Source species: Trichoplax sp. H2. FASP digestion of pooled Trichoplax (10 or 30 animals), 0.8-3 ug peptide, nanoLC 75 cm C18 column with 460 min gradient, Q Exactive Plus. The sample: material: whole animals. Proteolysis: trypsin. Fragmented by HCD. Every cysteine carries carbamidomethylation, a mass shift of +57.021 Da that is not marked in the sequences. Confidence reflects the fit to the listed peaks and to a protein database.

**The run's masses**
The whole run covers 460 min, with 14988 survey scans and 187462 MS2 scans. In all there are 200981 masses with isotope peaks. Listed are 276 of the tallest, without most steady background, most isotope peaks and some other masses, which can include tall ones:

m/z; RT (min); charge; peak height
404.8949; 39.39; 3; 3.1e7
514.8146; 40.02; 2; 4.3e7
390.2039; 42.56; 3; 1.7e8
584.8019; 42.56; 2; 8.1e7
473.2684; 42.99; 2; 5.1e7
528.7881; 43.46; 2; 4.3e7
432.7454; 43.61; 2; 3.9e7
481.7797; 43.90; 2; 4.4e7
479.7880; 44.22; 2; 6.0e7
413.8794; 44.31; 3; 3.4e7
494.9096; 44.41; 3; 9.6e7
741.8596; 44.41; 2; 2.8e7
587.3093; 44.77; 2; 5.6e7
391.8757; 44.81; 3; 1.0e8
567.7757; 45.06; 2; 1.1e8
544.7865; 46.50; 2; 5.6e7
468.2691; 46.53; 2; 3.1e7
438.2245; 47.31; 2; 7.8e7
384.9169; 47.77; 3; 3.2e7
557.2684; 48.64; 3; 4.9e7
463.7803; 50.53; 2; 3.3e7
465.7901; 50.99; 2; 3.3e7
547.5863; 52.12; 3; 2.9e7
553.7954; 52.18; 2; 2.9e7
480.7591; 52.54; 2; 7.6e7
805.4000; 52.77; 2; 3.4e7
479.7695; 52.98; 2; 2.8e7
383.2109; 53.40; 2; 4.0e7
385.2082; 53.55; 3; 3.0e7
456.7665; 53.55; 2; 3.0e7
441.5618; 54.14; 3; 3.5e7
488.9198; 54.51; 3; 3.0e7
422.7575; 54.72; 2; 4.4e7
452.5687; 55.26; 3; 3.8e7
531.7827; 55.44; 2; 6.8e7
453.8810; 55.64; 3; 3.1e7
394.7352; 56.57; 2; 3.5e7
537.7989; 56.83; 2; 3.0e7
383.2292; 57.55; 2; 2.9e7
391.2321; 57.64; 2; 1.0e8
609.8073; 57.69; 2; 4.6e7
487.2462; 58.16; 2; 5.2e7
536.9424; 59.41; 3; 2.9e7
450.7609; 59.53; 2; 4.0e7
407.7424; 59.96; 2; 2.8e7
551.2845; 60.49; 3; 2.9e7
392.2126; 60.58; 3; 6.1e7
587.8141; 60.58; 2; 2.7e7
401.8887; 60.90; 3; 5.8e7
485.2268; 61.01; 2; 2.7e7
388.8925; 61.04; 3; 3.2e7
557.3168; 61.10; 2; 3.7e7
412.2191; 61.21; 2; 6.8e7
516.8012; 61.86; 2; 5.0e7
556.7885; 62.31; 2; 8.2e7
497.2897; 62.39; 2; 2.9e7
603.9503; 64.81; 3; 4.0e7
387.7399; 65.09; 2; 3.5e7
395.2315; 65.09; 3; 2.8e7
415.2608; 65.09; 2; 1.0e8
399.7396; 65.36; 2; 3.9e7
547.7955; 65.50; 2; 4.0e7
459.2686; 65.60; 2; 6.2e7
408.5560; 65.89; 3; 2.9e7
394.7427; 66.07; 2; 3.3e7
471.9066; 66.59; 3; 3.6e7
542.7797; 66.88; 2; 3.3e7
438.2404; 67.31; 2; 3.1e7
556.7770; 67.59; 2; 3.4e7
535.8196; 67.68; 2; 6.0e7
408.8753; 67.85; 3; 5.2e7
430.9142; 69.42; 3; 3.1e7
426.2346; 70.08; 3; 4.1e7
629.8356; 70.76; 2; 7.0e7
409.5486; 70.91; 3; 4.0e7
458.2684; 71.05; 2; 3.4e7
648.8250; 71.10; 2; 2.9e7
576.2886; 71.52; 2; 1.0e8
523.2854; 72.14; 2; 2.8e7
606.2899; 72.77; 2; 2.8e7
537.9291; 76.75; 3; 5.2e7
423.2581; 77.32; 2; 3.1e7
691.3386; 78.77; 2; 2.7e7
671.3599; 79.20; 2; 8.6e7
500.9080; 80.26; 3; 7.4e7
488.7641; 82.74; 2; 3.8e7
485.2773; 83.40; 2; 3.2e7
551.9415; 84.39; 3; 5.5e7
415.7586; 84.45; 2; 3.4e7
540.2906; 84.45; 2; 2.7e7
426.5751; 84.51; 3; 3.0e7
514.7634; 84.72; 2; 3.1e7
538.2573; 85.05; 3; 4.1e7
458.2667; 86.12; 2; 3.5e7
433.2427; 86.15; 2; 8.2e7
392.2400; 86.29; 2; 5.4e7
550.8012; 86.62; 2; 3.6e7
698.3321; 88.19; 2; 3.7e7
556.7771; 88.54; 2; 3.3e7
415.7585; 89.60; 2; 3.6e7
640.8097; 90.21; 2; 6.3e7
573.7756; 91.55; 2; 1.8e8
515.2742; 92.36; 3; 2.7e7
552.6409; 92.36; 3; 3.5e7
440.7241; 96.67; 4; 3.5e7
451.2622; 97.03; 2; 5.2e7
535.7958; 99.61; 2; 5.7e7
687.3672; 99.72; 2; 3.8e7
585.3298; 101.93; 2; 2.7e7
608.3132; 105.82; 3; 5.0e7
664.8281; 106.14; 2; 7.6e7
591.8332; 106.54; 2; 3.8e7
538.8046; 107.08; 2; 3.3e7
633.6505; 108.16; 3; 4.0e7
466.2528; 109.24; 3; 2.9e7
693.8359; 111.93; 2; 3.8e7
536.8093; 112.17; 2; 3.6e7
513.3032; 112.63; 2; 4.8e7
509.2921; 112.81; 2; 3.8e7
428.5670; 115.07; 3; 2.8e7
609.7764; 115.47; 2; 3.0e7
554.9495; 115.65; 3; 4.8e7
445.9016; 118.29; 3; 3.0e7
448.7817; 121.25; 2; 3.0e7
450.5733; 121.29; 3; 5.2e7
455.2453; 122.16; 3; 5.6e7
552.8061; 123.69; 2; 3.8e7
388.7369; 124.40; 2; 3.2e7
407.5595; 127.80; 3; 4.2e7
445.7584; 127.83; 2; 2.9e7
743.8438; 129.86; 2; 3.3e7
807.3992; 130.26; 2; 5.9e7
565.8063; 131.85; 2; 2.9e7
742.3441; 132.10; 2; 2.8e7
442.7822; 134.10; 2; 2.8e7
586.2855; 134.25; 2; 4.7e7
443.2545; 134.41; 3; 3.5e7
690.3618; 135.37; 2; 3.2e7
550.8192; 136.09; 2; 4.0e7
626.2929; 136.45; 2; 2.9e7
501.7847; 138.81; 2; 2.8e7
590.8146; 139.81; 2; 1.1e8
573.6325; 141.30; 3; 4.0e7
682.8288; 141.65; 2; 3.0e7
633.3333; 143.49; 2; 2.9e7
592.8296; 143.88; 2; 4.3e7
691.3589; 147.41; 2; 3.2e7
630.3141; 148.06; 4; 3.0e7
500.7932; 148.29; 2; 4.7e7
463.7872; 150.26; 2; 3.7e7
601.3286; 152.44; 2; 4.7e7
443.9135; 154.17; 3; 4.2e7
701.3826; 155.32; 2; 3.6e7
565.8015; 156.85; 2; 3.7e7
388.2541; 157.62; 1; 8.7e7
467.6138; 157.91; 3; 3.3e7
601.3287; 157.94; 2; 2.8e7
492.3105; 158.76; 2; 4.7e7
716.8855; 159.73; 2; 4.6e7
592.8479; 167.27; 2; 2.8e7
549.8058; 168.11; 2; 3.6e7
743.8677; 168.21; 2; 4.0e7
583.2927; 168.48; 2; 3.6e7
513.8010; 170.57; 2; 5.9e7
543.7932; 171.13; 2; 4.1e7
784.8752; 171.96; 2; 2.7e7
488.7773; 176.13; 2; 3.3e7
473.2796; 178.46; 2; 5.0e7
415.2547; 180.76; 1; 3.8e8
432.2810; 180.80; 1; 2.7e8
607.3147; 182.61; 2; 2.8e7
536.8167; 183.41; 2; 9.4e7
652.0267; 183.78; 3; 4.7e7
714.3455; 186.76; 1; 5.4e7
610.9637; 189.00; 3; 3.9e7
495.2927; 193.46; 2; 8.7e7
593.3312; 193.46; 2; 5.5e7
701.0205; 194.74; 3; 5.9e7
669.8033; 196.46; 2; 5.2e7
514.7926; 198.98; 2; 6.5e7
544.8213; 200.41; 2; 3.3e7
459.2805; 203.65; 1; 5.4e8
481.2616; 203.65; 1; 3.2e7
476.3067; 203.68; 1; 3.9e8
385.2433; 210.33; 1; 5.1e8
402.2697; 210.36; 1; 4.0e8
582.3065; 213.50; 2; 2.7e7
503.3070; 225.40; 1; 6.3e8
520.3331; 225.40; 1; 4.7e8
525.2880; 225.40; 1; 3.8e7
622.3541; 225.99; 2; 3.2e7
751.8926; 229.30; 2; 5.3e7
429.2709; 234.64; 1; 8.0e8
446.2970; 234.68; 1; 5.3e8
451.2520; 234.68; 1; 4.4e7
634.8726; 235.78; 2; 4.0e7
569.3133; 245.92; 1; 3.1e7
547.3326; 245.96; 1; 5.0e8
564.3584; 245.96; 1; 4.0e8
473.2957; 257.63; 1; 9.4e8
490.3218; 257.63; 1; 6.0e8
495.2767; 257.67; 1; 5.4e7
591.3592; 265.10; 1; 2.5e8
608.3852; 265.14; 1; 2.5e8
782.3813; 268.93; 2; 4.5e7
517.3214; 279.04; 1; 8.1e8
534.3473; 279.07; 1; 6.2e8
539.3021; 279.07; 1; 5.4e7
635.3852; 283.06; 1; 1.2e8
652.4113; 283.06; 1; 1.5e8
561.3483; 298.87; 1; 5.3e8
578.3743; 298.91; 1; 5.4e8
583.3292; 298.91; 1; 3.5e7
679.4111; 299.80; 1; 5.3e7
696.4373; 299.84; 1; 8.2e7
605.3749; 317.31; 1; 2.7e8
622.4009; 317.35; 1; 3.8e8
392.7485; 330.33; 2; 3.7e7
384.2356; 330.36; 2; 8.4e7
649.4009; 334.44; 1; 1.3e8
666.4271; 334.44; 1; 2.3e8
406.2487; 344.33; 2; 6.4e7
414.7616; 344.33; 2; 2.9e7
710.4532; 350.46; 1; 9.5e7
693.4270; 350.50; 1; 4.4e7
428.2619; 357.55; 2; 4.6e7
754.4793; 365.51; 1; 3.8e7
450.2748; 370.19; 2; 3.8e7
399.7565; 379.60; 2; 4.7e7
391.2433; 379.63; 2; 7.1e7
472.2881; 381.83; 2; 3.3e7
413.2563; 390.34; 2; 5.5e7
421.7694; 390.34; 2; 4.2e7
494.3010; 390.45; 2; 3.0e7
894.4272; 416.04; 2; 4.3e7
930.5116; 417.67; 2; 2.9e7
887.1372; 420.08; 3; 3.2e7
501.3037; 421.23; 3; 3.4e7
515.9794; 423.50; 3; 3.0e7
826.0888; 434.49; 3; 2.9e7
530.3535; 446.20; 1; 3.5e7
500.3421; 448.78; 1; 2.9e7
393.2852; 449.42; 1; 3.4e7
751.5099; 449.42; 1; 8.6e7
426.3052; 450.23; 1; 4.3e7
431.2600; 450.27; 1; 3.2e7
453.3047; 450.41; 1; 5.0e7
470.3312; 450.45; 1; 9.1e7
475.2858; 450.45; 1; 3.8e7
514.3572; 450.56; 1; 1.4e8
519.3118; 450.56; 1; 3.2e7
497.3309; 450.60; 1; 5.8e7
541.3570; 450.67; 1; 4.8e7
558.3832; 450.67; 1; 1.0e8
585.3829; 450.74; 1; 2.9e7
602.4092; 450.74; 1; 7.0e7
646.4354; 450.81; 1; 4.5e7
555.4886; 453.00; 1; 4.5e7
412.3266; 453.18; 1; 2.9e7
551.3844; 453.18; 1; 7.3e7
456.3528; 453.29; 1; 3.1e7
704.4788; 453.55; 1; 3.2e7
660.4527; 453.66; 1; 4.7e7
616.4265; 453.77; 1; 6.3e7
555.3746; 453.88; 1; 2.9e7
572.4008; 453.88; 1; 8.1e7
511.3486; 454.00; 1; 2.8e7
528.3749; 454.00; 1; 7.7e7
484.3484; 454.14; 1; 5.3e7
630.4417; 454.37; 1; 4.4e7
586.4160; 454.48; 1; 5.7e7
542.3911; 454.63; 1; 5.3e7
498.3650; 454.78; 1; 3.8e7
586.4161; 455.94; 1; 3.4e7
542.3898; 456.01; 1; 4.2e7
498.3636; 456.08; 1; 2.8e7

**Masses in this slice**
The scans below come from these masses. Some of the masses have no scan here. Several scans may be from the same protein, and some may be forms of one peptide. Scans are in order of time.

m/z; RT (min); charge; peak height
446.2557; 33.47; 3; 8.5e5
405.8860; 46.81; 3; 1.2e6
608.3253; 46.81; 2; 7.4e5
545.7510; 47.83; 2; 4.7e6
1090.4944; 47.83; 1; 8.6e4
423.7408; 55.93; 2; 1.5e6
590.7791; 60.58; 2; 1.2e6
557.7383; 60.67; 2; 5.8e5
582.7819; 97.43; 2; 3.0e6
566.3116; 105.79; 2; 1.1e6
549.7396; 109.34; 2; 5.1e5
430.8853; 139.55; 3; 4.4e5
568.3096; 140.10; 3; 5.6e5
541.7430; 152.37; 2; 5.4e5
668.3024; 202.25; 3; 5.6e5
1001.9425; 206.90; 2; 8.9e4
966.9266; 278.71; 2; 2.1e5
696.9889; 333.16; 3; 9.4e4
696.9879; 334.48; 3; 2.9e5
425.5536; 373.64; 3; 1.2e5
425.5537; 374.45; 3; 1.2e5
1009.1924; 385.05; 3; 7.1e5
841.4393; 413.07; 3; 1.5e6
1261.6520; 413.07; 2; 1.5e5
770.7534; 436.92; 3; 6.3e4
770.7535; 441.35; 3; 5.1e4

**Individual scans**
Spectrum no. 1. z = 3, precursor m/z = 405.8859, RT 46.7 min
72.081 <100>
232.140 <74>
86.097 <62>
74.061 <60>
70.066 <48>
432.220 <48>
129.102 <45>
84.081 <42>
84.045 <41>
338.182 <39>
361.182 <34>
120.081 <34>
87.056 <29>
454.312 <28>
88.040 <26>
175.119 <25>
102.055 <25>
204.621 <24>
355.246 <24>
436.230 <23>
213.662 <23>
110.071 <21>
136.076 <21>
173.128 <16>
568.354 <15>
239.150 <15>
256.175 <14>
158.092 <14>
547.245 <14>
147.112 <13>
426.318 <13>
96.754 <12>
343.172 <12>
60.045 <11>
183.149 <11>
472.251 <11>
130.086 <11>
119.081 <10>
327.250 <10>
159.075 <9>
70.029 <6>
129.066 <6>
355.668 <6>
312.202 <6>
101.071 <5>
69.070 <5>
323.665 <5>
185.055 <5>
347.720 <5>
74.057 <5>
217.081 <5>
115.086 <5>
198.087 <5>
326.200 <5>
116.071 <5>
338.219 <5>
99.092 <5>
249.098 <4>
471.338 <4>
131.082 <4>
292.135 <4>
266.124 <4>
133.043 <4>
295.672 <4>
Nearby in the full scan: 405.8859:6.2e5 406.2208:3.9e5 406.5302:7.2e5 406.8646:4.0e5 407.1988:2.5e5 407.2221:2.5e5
Putative peptide: VRVVNTDAEGR, 0.99
Assignments: 72.081 (immonium V), 74.061 (immonium T), 84.045 (immonium E-H2O), 87.056 (immonium N), 88.040 (immonium D), 102.055 (immonium E), 120.081 (b2-NH3 2+), 158.092 (y1-NH3), 175.119 (y1), 232.140 (y2), 239.150 (b2-NH3), 256.175 (b2), 326.200 (b6-H2O 2+), 327.250 (a3), 338.219 (b3-NH3), 343.172 (y3-H2O), 355.246 (b3), 361.182 (y3), 426.318 (a4), 432.220 (y4), 454.312 (b4), 547.245 (y5), 568.354 (b5)

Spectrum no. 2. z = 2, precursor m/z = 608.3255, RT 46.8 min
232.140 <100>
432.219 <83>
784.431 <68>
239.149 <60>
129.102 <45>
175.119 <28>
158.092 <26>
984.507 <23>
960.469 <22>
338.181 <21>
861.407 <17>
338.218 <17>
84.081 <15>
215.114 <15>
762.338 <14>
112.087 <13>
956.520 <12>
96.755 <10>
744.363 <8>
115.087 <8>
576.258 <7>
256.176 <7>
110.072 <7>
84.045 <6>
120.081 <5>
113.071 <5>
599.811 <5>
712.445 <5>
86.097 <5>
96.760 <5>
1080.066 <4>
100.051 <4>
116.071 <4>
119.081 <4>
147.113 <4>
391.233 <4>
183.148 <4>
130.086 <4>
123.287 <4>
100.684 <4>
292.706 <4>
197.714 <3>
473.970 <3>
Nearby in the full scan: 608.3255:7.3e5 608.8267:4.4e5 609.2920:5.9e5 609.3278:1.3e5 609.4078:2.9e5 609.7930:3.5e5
The same neutral mass as scan 1, at another charge and at about the same time. The peaks in common include scan 1's b2, y1, y2 and y4.
Putative peptide: VRVVNTDAEGR, 0.99
Assignments: 84.045 (immonium E-H2O), 112.087 (immonium R-NH3), 158.092 (y1-NH3), 175.119 (y1), 215.114 (y2-NH3), 232.140 (y2), 239.149 (b2-NH3), 256.176 (b2), 338.218 (b3-NH3), 432.219 (y4), 599.811 (prec-NH3 2+), 762.338 (y7), 784.431 (b7), 861.407 (y8), 956.520 (a9), 960.469 (y9), 984.507 (b9)

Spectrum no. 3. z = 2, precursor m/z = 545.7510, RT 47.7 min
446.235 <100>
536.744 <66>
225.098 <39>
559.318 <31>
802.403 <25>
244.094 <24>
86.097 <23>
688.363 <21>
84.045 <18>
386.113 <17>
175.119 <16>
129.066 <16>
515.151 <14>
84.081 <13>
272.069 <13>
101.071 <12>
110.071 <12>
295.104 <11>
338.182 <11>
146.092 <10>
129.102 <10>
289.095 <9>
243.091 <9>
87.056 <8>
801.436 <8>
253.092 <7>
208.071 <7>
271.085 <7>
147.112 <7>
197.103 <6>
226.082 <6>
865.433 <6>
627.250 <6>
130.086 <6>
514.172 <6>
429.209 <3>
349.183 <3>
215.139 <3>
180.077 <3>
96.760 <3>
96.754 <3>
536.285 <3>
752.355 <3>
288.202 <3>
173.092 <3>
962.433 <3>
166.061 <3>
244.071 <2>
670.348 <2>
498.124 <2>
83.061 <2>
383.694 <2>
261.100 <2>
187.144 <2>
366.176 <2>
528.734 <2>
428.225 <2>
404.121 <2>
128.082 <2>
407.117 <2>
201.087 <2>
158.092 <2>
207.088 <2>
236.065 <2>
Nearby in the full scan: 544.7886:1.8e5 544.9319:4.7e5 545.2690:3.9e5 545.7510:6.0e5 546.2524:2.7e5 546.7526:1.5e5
Putative peptide: QCNELPSSR, 0.99
Assignments: 84.045 (immonium E-H2O), 86.097 (immonium L/I), 87.056 (immonium N), 101.071 (a1), 158.092 (y1-NH3), 175.119 (y1), 226.082 (int NE-H2O), 244.094 (int NE), 261.100 (a2), 271.085 (b2-H2O), 272.069 (b2-NH3), 289.095 (b2), 349.183 (y3), 386.113 (b3-NH3), 404.121 (int CNE), 428.225 (y4-H2O), 429.209 (y4-NH3), 446.235 (y4), 514.172 (b4-H2O), 515.151 (b4-NH3), 536.744 (prec-H2O 2+), 559.318 (y5), 627.250 (b5-H2O), 670.348 (y6-H2O), 688.363 (y6), 802.403 (y7), 962.433 (y8)

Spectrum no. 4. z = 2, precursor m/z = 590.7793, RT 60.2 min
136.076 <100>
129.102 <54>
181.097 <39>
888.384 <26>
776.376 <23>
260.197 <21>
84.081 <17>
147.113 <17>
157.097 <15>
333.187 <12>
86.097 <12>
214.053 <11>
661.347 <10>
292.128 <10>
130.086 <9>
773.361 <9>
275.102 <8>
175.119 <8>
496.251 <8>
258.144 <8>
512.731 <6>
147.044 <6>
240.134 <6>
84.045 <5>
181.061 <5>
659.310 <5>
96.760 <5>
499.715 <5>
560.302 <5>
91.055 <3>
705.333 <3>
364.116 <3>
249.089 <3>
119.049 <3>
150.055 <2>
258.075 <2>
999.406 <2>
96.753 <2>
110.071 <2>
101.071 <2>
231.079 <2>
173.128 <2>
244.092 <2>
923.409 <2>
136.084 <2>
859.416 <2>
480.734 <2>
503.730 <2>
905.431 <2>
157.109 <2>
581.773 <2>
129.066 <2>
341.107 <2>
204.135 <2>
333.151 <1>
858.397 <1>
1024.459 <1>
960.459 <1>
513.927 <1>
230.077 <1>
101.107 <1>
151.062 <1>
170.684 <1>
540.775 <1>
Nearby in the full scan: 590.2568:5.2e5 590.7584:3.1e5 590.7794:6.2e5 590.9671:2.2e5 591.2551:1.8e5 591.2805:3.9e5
Putative peptide: GVTM[Oxidation]DTGGADLK, 0.99
Assignments: 84.081 (immonium K-NH3), 86.097 (immonium L/I), 101.107 (immonium K), 129.102 (a2), 130.086 (y1-NH3), 147.113 (y1), 157.097 (b2), 240.134 (b3-H2O), 244.092 (int GAD), 258.144 (b3), 260.197 (y2), 364.116 (int TM[Oxidation]D), 480.734 (y10-CH4SO 2+), 503.730 (y10-H2O 2+), 512.731 (y10 2+), 560.302 (y6), 581.773 (prec-H2O 2+), 661.347 (y7), 776.376 (y8), 859.416 (y9-CH4SO), 923.409 (y9), 960.459 (y10-CH4SO), 1024.459 (y10)

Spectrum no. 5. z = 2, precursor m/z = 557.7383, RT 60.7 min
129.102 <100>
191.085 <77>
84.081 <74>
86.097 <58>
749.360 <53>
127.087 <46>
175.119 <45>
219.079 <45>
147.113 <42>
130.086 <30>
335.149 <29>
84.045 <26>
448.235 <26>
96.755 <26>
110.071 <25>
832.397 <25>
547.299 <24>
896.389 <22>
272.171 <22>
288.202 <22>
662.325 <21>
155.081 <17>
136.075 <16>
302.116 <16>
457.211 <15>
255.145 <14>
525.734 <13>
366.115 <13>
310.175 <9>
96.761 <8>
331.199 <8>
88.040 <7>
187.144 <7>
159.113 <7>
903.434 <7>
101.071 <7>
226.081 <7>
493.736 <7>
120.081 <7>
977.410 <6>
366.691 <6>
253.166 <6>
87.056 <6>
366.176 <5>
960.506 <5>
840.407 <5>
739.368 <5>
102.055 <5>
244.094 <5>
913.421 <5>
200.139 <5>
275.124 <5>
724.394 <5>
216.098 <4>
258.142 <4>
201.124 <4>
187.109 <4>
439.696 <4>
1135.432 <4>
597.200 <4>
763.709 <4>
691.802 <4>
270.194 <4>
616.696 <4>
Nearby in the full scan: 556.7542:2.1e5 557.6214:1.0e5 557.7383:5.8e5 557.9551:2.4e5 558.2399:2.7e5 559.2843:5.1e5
Putative peptide: M[Oxidation]AM[Oxidation]SDVLCR, 0.99
Assignments: 86.097 (immonium L/I), 88.040 (immonium D), 155.081 (b2-CH4SO), 175.119 (y1), 191.085 (a2), 219.079 (b2), 302.116 (b3-CH4SO), 335.149 (y2), 366.115 (b3), 366.176 (y6-H2O 2+), 439.696 (y7-H2O 2+), 448.235 (y3), 525.734 (prec-CH4SO 2+), 547.299 (y4), 662.325 (y5), 749.360 (y6), 832.397 (y7-CH4SO), 896.389 (y7), 903.434 (y8-CH4SO)

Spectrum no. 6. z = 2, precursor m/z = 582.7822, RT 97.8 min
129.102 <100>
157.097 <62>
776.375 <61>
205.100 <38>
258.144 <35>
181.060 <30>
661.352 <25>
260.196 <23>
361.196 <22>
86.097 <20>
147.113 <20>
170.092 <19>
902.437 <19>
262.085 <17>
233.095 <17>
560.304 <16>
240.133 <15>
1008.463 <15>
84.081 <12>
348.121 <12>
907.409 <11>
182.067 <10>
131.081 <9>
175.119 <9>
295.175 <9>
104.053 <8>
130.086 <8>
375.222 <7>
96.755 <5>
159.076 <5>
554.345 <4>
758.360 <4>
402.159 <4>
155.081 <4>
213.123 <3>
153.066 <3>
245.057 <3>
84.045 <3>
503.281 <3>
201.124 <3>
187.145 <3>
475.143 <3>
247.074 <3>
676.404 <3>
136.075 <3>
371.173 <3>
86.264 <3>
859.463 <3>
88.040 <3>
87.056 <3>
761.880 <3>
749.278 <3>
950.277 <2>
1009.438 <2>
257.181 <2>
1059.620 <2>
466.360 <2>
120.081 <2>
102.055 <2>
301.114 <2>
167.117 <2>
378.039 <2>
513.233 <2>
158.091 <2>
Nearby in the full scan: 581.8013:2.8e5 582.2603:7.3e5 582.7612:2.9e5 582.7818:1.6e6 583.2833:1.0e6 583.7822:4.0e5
Relative to scan 4, the neutral mass is about 15.99 Da lighter. The peaks in common include scan 4's b2, b3, y1, y2, y6, y7 and y8. Moved by the same mass: scan 4's y9 to 907.409, y10 to 1008.463.
Putative peptide: GVTMDTGGADLK, 0.99
Assignments: 84.081 (immonium K-NH3), 86.097 (immonium L/I), 88.040 (immonium D), 104.053 (immonium M), 129.102 (a2), 130.086 (y1-NH3), 131.081 (int TG-CO), 147.113 (y1), 157.097 (b2), 159.076 (int TG), 201.124 (int VT), 205.100 (int TM-CO), 233.095 (int TM), 240.133 (b3-H2O), 247.074 (int MD), 258.144 (b3), 260.196 (y2), 301.114 (int GGAD), 348.121 (int TMD), 371.173 (b4-H2O), 375.222 (y3), 503.281 (y5), 560.304 (y6), 661.352 (y7), 758.360 (y8-H2O), 776.375 (y8), 907.409 (y9), 1008.463 (y10)

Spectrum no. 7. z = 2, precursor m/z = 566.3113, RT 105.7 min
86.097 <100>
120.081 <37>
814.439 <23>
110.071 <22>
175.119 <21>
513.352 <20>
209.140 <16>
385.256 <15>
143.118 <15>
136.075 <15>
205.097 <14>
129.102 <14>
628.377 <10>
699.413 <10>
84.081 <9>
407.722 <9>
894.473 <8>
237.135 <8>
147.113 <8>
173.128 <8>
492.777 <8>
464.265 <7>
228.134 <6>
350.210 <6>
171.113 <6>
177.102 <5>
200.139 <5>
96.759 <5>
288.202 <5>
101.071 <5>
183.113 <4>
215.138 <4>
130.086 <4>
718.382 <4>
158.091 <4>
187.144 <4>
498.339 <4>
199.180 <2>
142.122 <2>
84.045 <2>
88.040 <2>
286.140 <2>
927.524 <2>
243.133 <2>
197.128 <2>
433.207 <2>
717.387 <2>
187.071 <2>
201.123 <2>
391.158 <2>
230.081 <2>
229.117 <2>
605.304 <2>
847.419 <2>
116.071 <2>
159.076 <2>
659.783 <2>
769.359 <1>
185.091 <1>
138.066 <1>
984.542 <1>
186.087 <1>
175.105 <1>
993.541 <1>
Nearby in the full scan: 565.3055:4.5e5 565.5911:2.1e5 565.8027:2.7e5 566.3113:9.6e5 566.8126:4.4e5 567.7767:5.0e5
Putative peptide: FGIDADKPIR, 0.99
Assignments: 84.081 (immonium K-NH3), 86.097 (immonium L/I), 88.040 (immonium D), 120.081 (immonium F), 143.118 (int GI-CO), 158.091 (y1-NH3), 159.076 (int DA-CO), 171.113 (int GI), 175.119 (y1), 177.102 (a2), 187.071 (int DA), 201.123 (int ID-CO), 205.097 (b2), 229.117 (int ID), 286.140 (int GID), 288.202 (y2), 350.210 (y6 2+), 385.256 (y3), 407.722 (y7 2+), 433.207 (b4), 464.265 (y8 2+), 492.777 (y9 2+), 513.352 (y4), 628.377 (y5), 699.413 (y6), 814.439 (y7), 927.524 (y8), 984.542 (y9)

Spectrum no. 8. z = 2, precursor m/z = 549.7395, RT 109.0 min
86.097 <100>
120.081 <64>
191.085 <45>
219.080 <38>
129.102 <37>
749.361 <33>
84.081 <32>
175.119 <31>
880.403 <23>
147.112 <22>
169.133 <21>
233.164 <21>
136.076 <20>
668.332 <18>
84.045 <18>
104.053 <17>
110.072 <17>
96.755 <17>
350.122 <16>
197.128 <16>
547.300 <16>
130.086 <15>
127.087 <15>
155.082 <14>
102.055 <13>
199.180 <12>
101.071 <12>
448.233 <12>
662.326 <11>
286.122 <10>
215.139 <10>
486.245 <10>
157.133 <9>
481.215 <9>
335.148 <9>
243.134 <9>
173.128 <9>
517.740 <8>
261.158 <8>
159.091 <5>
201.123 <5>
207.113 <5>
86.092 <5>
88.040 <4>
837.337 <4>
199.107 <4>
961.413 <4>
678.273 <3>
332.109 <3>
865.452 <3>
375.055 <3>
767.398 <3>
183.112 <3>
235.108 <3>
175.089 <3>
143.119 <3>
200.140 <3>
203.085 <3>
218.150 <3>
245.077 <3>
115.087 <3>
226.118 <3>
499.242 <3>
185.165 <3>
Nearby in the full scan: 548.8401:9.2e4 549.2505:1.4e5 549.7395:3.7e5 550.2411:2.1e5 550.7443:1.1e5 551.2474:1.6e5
Compared with scan 5, the neutral mass is about 16.00 Da lighter. The peaks in common include that scan's b2, y1, y2, y3, y4, y5 and y6. Shifted by that mass: that scan's b3 to 350.122, y7 to 880.403.
Putative peptide: M[Oxidation]AMSDVLCR, 0.99
Assignments: 86.097 (immonium L/I), 88.040 (immonium D), 104.053 (immonium M), 155.082 (b2-CH4SO), 175.119 (y1), 191.085 (a2), 219.080 (b2), 286.122 (b3-CH4SO), 332.109 (b3-H2O), 335.148 (y2), 350.122 (b3), 448.233 (y3), 517.740 (prec-CH4SO 2+), 547.300 (y4), 662.326 (y5), 749.361 (y6), 880.403 (y7)

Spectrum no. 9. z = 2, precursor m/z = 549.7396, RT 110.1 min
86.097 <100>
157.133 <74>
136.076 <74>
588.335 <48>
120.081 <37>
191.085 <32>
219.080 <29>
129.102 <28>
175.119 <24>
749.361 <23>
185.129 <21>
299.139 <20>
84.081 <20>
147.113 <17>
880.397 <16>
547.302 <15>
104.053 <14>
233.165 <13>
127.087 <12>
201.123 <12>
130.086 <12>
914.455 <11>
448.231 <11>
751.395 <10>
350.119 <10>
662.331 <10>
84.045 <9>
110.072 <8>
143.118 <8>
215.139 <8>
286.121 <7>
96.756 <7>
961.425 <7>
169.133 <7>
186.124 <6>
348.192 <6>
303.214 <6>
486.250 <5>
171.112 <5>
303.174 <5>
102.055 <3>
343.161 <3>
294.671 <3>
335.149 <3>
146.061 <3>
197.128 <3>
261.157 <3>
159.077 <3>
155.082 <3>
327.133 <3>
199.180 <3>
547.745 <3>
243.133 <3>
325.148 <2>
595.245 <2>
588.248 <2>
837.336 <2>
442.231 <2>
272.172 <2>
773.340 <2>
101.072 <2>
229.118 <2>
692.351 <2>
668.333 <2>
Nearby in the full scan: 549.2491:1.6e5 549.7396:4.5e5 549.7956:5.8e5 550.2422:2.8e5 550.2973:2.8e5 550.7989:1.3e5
The same precursor as scan 8. Shared peaks include scan 8's b3, y1, y2, y3, y4, y5, y6 and y7.
Putative peptide: M[Oxidation]AMSDVLCR, 0.99
Assignments: 86.097 (immonium L/I), 104.053 (immonium M), 155.082 (b2-CH4SO), 175.119 (y1), 191.085 (a2), 219.080 (b2), 286.121 (b3-CH4SO), 335.149 (y2), 350.119 (b3), 448.231 (y3), 547.302 (y4), 662.331 (y5), 749.361 (y6), 880.397 (y7)
Probable co-eluting peptide: AIYYPTGSVK (2+), giving 147.113 (y1), 185.129 (b2), 348.192 (b3), 588.335 (y6), 751.395 (y7), 914.455 (y8)

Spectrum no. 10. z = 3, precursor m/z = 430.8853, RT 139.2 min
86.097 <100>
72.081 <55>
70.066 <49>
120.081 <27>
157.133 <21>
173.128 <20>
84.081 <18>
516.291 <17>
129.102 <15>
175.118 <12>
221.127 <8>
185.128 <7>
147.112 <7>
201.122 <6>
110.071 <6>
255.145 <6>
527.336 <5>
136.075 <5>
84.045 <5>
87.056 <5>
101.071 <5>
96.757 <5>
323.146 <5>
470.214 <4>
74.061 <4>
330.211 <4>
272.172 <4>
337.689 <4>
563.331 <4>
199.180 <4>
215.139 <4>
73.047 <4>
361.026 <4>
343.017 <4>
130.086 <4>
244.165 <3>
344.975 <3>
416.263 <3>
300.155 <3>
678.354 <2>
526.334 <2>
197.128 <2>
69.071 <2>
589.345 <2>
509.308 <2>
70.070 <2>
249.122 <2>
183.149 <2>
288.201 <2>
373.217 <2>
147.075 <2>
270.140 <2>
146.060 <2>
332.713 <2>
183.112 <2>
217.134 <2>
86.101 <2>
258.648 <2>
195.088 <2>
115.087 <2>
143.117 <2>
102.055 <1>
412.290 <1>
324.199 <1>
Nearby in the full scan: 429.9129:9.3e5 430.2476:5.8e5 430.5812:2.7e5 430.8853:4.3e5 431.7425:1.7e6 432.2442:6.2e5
Putative peptide: GHQFPAAFM[Oxidation]IR, 0.95
Assignments: 70.066 (immonium P), 84.045 (immonium Q-NH3), 86.097 (immonium L/I), 101.071 (immonium Q), 110.071 (immonium H), 120.081 (immonium F), 175.118 (y1), 195.088 (b2), 288.201 (y2), 323.146 (b3), 470.214 (b4), 589.345 (y5-CH4SO)

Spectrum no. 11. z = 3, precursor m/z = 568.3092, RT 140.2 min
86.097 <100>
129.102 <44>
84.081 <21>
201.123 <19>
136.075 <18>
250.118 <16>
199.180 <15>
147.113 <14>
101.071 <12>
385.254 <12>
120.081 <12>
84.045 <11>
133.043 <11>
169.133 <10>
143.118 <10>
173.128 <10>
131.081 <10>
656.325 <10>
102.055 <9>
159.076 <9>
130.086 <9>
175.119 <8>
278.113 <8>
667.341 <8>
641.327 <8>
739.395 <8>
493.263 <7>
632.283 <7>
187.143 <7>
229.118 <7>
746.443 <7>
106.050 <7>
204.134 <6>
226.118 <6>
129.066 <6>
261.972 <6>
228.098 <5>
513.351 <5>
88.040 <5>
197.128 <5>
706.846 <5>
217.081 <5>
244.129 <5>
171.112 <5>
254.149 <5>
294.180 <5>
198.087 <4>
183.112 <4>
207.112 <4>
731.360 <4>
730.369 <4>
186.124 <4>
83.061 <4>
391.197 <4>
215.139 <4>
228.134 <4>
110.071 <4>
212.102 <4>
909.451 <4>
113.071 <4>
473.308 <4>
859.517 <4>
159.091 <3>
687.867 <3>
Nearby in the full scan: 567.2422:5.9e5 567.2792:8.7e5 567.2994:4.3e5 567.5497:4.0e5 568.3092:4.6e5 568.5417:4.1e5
Compared with scan 7, this peptide measures about 571.30 Da heavier. Recurring here: scan 7's y1, y3 and y4.
Putative peptide: ASGLDKFGIDADKPIR, 0.90
Assignments: 84.081 (immonium K-NH3), 86.097 (immonium L/I), 88.040 (immonium D), 120.081 (immonium F), 131.081 (a2), 159.076 (b2), 175.119 (y1), 198.087 (b3-H2O), 385.254 (y3), 391.197 (int DKF), 513.351 (y4), 687.867 (y12 2+)

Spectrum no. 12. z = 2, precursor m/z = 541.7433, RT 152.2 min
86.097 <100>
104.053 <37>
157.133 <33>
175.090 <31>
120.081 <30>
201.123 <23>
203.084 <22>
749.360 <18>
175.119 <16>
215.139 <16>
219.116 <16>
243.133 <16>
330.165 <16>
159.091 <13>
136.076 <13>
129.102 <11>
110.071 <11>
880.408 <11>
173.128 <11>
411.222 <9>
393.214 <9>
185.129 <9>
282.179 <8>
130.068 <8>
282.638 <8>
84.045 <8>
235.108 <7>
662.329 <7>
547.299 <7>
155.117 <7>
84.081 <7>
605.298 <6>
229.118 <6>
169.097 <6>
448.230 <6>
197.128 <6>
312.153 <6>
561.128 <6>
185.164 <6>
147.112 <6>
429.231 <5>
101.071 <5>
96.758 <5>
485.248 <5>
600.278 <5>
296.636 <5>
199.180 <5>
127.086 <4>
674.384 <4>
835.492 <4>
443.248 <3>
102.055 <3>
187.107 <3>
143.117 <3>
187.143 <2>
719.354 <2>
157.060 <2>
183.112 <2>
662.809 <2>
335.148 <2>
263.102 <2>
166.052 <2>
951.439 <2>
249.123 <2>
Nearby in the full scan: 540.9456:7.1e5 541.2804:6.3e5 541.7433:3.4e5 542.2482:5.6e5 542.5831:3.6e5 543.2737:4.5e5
Relative to scan 8, this peptide measures about 15.99 Da lighter. The peaks in common include scan 8's y1, y2, y3, y4, y5, y6 and y7. Moved by the same mass: that scan's b2 to 203.084.
Putative peptide: MAMSDVLCR, 0.99
Assignments: 86.097 (immonium L/I), 104.053 (immonium M), 175.090 (a2), 175.119 (y1), 203.084 (b2), 335.148 (y2), 448.230 (y3), 547.299 (y4), 662.329 (y5), 749.360 (y6), 880.408 (y7), 951.439 (y8)

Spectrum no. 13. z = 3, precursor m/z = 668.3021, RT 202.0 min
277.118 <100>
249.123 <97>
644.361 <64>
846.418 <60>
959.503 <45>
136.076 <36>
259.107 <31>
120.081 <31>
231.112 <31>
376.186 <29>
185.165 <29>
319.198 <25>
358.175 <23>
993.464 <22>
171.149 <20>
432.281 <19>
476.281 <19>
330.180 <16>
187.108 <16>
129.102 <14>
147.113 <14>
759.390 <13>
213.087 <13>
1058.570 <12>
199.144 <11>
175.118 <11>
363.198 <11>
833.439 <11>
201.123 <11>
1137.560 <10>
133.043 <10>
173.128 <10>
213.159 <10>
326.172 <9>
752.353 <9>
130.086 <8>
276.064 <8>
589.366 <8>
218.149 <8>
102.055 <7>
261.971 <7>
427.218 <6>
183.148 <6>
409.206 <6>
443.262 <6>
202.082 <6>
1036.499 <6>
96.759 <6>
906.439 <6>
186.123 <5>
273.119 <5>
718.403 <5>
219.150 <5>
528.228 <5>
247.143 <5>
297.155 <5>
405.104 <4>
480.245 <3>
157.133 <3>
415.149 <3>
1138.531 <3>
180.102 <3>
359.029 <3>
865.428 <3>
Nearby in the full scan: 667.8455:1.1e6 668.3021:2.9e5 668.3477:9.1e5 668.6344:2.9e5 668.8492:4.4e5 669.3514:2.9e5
Putative peptide: NSIGTDCYVCDEIITSR, 0.90
Assignments: 102.055 (immonium E), 133.043 (immonium C(cam)), 136.076 (immonium Y), 175.118 (y1), 202.082 (b2), 297.155 (b3-H2O), 363.198 (y3), 476.281 (y4), 589.366 (y5), 718.403 (y6), 833.439 (y7), 993.464 (y8)
Probable co-eluting peptide: EFVISDPDITAK (2+), giving 147.113 (y1), 218.149 (y2), 277.118 (b2), 319.198 (y3), 376.186 (b3), 432.281 (y4), 644.361 (y6), 759.390 (y7), 846.418 (y8), 959.503 (y9), 1058.570 (y10)

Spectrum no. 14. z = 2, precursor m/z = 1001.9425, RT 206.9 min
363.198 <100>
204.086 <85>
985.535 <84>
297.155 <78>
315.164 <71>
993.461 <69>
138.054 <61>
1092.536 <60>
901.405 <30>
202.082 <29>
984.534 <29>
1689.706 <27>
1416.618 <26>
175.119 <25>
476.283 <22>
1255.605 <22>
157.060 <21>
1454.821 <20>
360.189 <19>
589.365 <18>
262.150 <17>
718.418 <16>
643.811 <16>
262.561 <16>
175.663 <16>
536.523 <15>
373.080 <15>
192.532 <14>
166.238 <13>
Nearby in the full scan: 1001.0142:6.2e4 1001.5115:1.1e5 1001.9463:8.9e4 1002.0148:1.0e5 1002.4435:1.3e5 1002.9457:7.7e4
Same neutral mass as scan 13, in a different charge state, but 5 min later. The peaks in common include that scan's b2, y1, y3, y4, y5 and y8.
Putative peptide: NSIGTDCYVCDEIITSR, 0.99
Assignments: 175.119 (y1), 202.082 (b2), 262.150 (y2), 297.155 (b3-H2O), 315.164 (b3), 363.198 (y3), 476.283 (y4), 589.365 (y5), 901.405 (y15 2+), 993.461 (y8), 1092.536 (y9), 1255.605 (y10)

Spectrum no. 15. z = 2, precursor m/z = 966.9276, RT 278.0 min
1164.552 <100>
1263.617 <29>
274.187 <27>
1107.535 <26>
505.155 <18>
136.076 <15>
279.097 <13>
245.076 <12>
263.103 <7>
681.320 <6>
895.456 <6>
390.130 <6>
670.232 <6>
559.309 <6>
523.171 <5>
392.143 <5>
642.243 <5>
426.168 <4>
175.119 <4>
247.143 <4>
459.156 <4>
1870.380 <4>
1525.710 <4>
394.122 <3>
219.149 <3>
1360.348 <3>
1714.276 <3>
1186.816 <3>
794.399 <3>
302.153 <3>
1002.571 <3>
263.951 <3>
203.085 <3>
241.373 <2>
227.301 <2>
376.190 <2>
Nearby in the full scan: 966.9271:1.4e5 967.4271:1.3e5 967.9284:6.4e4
Putative peptide: EDYDFVGPDTIYEDVR, 0.99
Assignments: 136.076 (immonium Y), 175.119 (y1), 219.149 (int FV-CO), 245.076 (b2), 247.143 (int FV), 263.103 (int DF), 274.187 (y2), 279.097 (int DY), 390.130 (b3-H2O), 394.122 (int DYD), 426.168 (int YDF), 505.155 (b4-H2O), 523.171 (b4), 642.243 (a5), 670.232 (b5), 681.320 (y5), 794.399 (y6), 895.456 (y7), 1107.535 (y9), 1164.552 (y10), 1263.617 (y11), 1525.710 (y13)

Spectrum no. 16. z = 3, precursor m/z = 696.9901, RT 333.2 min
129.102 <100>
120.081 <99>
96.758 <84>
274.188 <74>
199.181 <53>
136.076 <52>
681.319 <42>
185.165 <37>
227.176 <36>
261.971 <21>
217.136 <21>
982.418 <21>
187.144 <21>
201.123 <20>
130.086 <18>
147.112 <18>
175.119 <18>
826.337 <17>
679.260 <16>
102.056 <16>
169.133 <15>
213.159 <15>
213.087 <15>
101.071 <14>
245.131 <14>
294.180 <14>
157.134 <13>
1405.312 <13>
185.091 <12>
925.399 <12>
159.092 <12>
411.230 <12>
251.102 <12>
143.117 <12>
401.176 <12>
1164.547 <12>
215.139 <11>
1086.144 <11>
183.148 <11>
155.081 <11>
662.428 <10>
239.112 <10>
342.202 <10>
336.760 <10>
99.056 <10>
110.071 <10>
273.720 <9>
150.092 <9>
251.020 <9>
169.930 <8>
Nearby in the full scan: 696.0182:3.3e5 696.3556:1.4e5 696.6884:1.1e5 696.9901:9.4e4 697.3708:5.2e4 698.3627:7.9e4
Compared with scan 15, this peptide measures about 156.11 Da heavier. The peaks in common include that scan's y1, y2, y5 and y10. Shifted by that mass: that scan's b2 to 401.176 (b3 here), b5 to 826.337 (b6 here).
Putative peptide: REDYDFVGPDTIYEDVR, 0.99
Assignments: 102.056 (immonium E), 120.081 (immonium F), 136.076 (immonium Y), 175.119 (y1), 274.188 (y2), 401.176 (b3), 679.260 (b5), 681.319 (y5), 826.337 (b6), 925.399 (b7), 982.418 (b8), 1164.547 (y10)

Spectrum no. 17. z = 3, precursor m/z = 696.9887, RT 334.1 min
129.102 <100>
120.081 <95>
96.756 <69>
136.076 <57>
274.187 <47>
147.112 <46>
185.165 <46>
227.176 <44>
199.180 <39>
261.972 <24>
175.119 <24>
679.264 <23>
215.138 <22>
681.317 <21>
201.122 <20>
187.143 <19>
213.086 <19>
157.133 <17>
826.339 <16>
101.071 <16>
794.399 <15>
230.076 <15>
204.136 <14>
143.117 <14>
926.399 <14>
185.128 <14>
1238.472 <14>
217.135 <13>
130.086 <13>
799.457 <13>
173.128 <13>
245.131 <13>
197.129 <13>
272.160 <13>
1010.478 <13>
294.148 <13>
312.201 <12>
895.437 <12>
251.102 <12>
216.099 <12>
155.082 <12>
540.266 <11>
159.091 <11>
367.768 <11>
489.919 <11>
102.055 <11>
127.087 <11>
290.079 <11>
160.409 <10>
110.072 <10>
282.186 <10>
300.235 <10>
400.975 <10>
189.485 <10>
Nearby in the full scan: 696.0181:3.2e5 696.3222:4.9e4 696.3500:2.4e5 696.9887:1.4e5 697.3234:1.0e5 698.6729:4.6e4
Same precursor as scan 16. Shared peaks include that scan's b5, b6, y1, y2 and y5.
Putative peptide: REDYDFVGPDTIYEDVR, 0.99
Assignments: 102.055 (immonium E), 120.081 (immonium F), 136.076 (immonium Y), 175.119 (y1), 274.187 (y2), 679.264 (b5), 681.317 (y5), 794.399 (y6), 826.339 (b6), 895.437 (y7), 1010.478 (y8)

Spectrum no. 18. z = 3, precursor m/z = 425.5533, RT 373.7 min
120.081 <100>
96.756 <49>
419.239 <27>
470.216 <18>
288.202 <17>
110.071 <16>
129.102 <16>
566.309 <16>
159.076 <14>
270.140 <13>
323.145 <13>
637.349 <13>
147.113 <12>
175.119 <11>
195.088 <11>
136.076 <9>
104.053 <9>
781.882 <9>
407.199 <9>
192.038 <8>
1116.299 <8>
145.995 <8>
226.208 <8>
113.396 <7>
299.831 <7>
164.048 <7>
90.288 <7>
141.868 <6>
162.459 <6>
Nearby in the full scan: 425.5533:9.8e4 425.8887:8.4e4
Relative to scan 10, this peptide measures about 16.00 Da lighter. Shared peaks include that scan's b2, b3, b4, y1 and y2.
Putative peptide: GHQFPAAFMIR, 0.99
Assignments: 104.053 (immonium M), 110.071 (immonium H), 120.081 (immonium F), 175.119 (y1), 195.088 (b2), 288.202 (y2), 323.145 (b3), 419.239 (y3), 470.216 (b4), 566.309 (y4), 637.349 (y5)

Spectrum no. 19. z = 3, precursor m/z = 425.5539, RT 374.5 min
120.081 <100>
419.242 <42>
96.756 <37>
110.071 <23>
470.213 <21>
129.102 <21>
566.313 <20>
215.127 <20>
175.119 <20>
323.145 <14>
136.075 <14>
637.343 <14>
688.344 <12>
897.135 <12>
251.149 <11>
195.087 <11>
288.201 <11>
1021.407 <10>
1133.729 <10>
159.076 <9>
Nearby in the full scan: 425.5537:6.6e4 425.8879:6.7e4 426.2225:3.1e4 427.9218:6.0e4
Same precursor as scan 18. Shared peaks include that scan's b2, b3, b4, y1, y2, y3, y4 and y5.
Putative peptide: GHQFPAAFMIR, 0.99
Assignments: 110.071 (immonium H), 120.081 (immonium F), 175.119 (y1), 195.087 (b2), 288.201 (y2), 323.145 (b3), 419.242 (y3), 470.213 (b4), 566.313 (y4), 637.343 (y5)

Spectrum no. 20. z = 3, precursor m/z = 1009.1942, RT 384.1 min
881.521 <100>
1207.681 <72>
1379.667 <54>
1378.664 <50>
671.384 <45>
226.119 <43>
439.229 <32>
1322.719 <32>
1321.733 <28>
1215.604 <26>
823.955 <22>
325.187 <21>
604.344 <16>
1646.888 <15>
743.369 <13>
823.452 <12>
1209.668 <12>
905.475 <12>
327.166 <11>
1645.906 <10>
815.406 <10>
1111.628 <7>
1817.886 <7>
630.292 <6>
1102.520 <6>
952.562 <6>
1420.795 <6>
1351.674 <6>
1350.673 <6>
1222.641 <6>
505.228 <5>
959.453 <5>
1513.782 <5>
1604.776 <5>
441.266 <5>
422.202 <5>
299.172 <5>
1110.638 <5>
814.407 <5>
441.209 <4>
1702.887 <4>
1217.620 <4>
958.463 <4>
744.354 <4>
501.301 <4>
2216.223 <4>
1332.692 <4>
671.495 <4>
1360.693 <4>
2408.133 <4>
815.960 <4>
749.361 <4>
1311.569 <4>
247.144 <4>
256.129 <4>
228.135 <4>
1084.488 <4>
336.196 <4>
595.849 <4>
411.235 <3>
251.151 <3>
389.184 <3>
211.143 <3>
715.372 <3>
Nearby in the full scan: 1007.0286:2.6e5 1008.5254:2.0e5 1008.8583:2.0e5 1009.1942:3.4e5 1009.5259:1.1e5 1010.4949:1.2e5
Putative peptide: YTHLDIAGSSGLYPQVNPTGAPLPSLAQR selected as M+2, 0.70 or YTHLDIAGSSGLYPQ[Deamidated]VNPTGAPLPSLAQR selected as M+1, 0.25
Assignments (top candidate): 211.143 (int PL), 226.119 (int PQ), 228.135 (int QV), 251.151 (int HL), 256.129 (int PTG), 325.187 (int PQV), 327.166 (int PTGA), 336.196 (y6 2+), 389.184 (int YPQ), 439.229 (int PQVN), 441.266 (y8 2+), 604.344 (y12 2+), 630.292 (b5), 671.384 (y6), 743.369 (b6), 814.407 (b7), 815.406 (b7 iso1), 823.452 (y16 2+), 823.955 (y16 2+ iso1), 881.521 (y8), 952.562 (y9), 958.463 (b9), 1102.520 (b11), 1110.638 (y11), 1207.681 (y12), 1215.604 (b12), 1321.733 (y13), 1350.673 (a13), 1351.674 (a13 iso1), 1378.664 (b13), 1379.667 (b13 iso1), 1420.795 (y14), 1645.906 (y16)

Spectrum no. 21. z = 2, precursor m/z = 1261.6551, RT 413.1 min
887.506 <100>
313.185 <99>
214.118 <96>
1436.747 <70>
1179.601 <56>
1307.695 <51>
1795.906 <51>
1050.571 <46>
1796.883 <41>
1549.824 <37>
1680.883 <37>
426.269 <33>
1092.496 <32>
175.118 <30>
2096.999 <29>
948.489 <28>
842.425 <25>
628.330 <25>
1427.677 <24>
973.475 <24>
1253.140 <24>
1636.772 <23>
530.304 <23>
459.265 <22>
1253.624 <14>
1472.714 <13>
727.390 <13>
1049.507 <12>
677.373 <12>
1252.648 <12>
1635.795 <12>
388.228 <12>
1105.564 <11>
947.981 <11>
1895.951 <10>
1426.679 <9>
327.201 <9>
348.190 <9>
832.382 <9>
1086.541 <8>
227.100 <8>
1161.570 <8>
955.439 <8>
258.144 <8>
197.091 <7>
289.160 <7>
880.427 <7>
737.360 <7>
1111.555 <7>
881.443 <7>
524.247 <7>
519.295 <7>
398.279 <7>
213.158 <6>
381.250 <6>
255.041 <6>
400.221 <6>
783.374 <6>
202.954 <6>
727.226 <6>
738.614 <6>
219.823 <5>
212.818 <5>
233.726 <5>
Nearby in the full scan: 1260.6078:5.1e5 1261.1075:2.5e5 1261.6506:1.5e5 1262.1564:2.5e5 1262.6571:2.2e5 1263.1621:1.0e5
Putative peptide: VNVISDVDMIEKEYPLFAAVNR, 0.99
Assignments: 175.118 (y1), 197.091 (b2-NH3), 213.158 (int VI), 214.118 (b2), 258.144 (int EK), 289.160 (y2), 313.185 (b3), 327.201 (int NVI), 388.228 (y3), 426.269 (b4), 459.265 (y4), 530.304 (y5), 628.330 (b6), 677.373 (y6), 727.390 (b7), 842.425 (b8), 887.506 (y8), 947.981 (y16 2+), 955.439 (b9-H2O), 973.475 (b9), 1050.571 (y9), 1086.541 (b10), 1105.564 (y19 2+), 1179.601 (y10), 1252.648 (prec-H2O 2+), 1253.140 (prec-NH3 2+), 1307.695 (y11), 1436.747 (y12), 1472.714 (b13), 1549.824 (y13), 1635.795 (b14), 1680.883 (y14), 1795.906 (y15), 2096.999 (y18)

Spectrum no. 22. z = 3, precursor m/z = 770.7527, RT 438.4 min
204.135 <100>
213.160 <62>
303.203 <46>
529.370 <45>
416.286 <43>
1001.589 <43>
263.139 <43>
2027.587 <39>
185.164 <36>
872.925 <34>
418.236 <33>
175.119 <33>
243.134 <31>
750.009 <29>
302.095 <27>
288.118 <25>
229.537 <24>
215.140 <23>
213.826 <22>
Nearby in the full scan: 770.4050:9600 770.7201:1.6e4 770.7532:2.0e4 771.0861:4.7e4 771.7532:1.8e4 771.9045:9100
Putative peptide: IVYLEYTGEGAIEETLLLVGK, 0.90
Assignments: 185.164 (a2), 204.135 (y2), 213.160 (b2), 215.140 (int TL), 243.134 (int LE), 263.139 (int VY), 288.118 (int TGE), 303.203 (y3), 416.286 (y4), 529.370 (y5), 1001.589 (y9)

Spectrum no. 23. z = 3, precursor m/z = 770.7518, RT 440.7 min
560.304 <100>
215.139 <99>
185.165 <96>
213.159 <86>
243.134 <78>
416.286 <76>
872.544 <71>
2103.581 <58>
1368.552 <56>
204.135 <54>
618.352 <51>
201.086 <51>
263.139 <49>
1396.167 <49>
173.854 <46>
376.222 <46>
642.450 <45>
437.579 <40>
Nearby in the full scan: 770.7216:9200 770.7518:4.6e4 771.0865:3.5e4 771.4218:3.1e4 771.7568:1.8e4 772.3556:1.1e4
The same precursor as scan 22, but 2 min later. Recurring here: that scan's b2, y2 and y4.
Putative peptide: IVYLEYTGEGAIEETLLLVGK, 0.90
Assignments: 185.165 (a2), 204.135 (y2), 213.159 (b2), 215.139 (int TL), 243.134 (int LE), 263.139 (int VY), 376.222 (b3), 416.286 (y4), 618.352 (b5), 642.450 (y6), 872.544 (y8)

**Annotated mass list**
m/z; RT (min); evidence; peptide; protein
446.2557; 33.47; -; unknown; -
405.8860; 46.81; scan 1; VRVVNTDAEGR; Cytosol aminopeptidase domain-containing protein (B3S3I1)
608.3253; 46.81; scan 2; VRVVNTDAEGR; Cytosol aminopeptidase domain-containing protein (B3S3I1)
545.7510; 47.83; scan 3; QCNELPSSR; Cytosol aminopeptidase domain-containing protein (B3S3I1)
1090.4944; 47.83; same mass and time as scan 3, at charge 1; QCNELPSSR; Cytosol aminopeptidase domain-containing protein (B3S3I1)
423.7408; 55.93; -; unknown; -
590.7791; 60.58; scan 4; GVTM[Oxidation]DTGGADLK; Cytosol aminopeptidase domain-containing protein (B3S3I1)
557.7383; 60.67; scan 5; M[Oxidation]AM[Oxidation]SDVLCR; Cytosol aminopeptidase domain-containing protein (B3S3I1)
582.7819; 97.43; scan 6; GVTMDTGGADLK; Cytosol aminopeptidase domain-containing protein (B3S3I1)
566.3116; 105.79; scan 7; FGIDADKPIR; Cytosol aminopeptidase domain-containing protein (B3S3I1)
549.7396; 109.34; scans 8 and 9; M[Oxidation]AMSDVLCR; Cytosol aminopeptidase domain-containing protein (B3S3I1)
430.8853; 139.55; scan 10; GHQFPAAFM[Oxidation]IR; Cytosol aminopeptidase domain-containing protein (B3S3I1)
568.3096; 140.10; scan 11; ASGLDKFGIDADKPIR; Cytosol aminopeptidase domain-containing protein (B3S3I1)
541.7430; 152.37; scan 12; MAMSDVLCR; Cytosol aminopeptidase domain-containing protein (B3S3I1)
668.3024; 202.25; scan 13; NSIGTDCYVCDEIITSR; Cytosol aminopeptidase domain-containing protein (B3S3I1)
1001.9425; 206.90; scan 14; NSIGTDCYVCDEIITSR; Cytosol aminopeptidase domain-containing protein (B3S3I1)
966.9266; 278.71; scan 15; EDYDFVGPDTIYEDVR; Cytosol aminopeptidase domain-containing protein (B3S3I1)
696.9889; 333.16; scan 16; REDYDFVGPDTIYEDVR; Cytosol aminopeptidase domain-containing protein (B3S3I1)
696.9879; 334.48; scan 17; REDYDFVGPDTIYEDVR; Cytosol aminopeptidase domain-containing protein (B3S3I1)
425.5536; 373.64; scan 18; GHQFPAAFMIR; Cytosol aminopeptidase domain-containing protein (B3S3I1)
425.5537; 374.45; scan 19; GHQFPAAFMIR; Cytosol aminopeptidase domain-containing protein (B3S3I1)
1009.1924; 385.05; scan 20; YTHLDIAGSSGLYPQVNPTGAPLPSLAQR selected as M+2 (uncertain); Cytosol aminopeptidase domain-containing protein (B3S3I1)
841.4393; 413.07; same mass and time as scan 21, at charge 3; VNVISDVDMIEKEYPLFAAVNR; Cytosol aminopeptidase domain-containing protein (B3S3I1)
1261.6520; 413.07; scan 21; VNVISDVDMIEKEYPLFAAVNR; Cytosol aminopeptidase domain-containing protein (B3S3I1)
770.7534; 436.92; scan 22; IVYLEYTGEGAIEETLLLVGK; Cytosol aminopeptidase domain-containing protein (B3S3I1)
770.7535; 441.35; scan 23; IVYLEYTGEGAIEETLLLVGK; Cytosol aminopeptidase domain-containing protein (B3S3I1)

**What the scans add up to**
- Scans 1, 2, 3, 4, 5, 6, 7, 8, 9, 10, 11, 12, 13, 14, 15, 16, 17, 18, 19, 20, 21, 22 and 23: 13 peptides of Cytosol aminopeptidase domain-containing protein (TRIADDRAFT_28416, B3S3I1, Trichoplax adhaerens). These scans cover residues 139-160, 172-204, 248-264, 269-288, 355-380 and 384-439 of its 445 residues.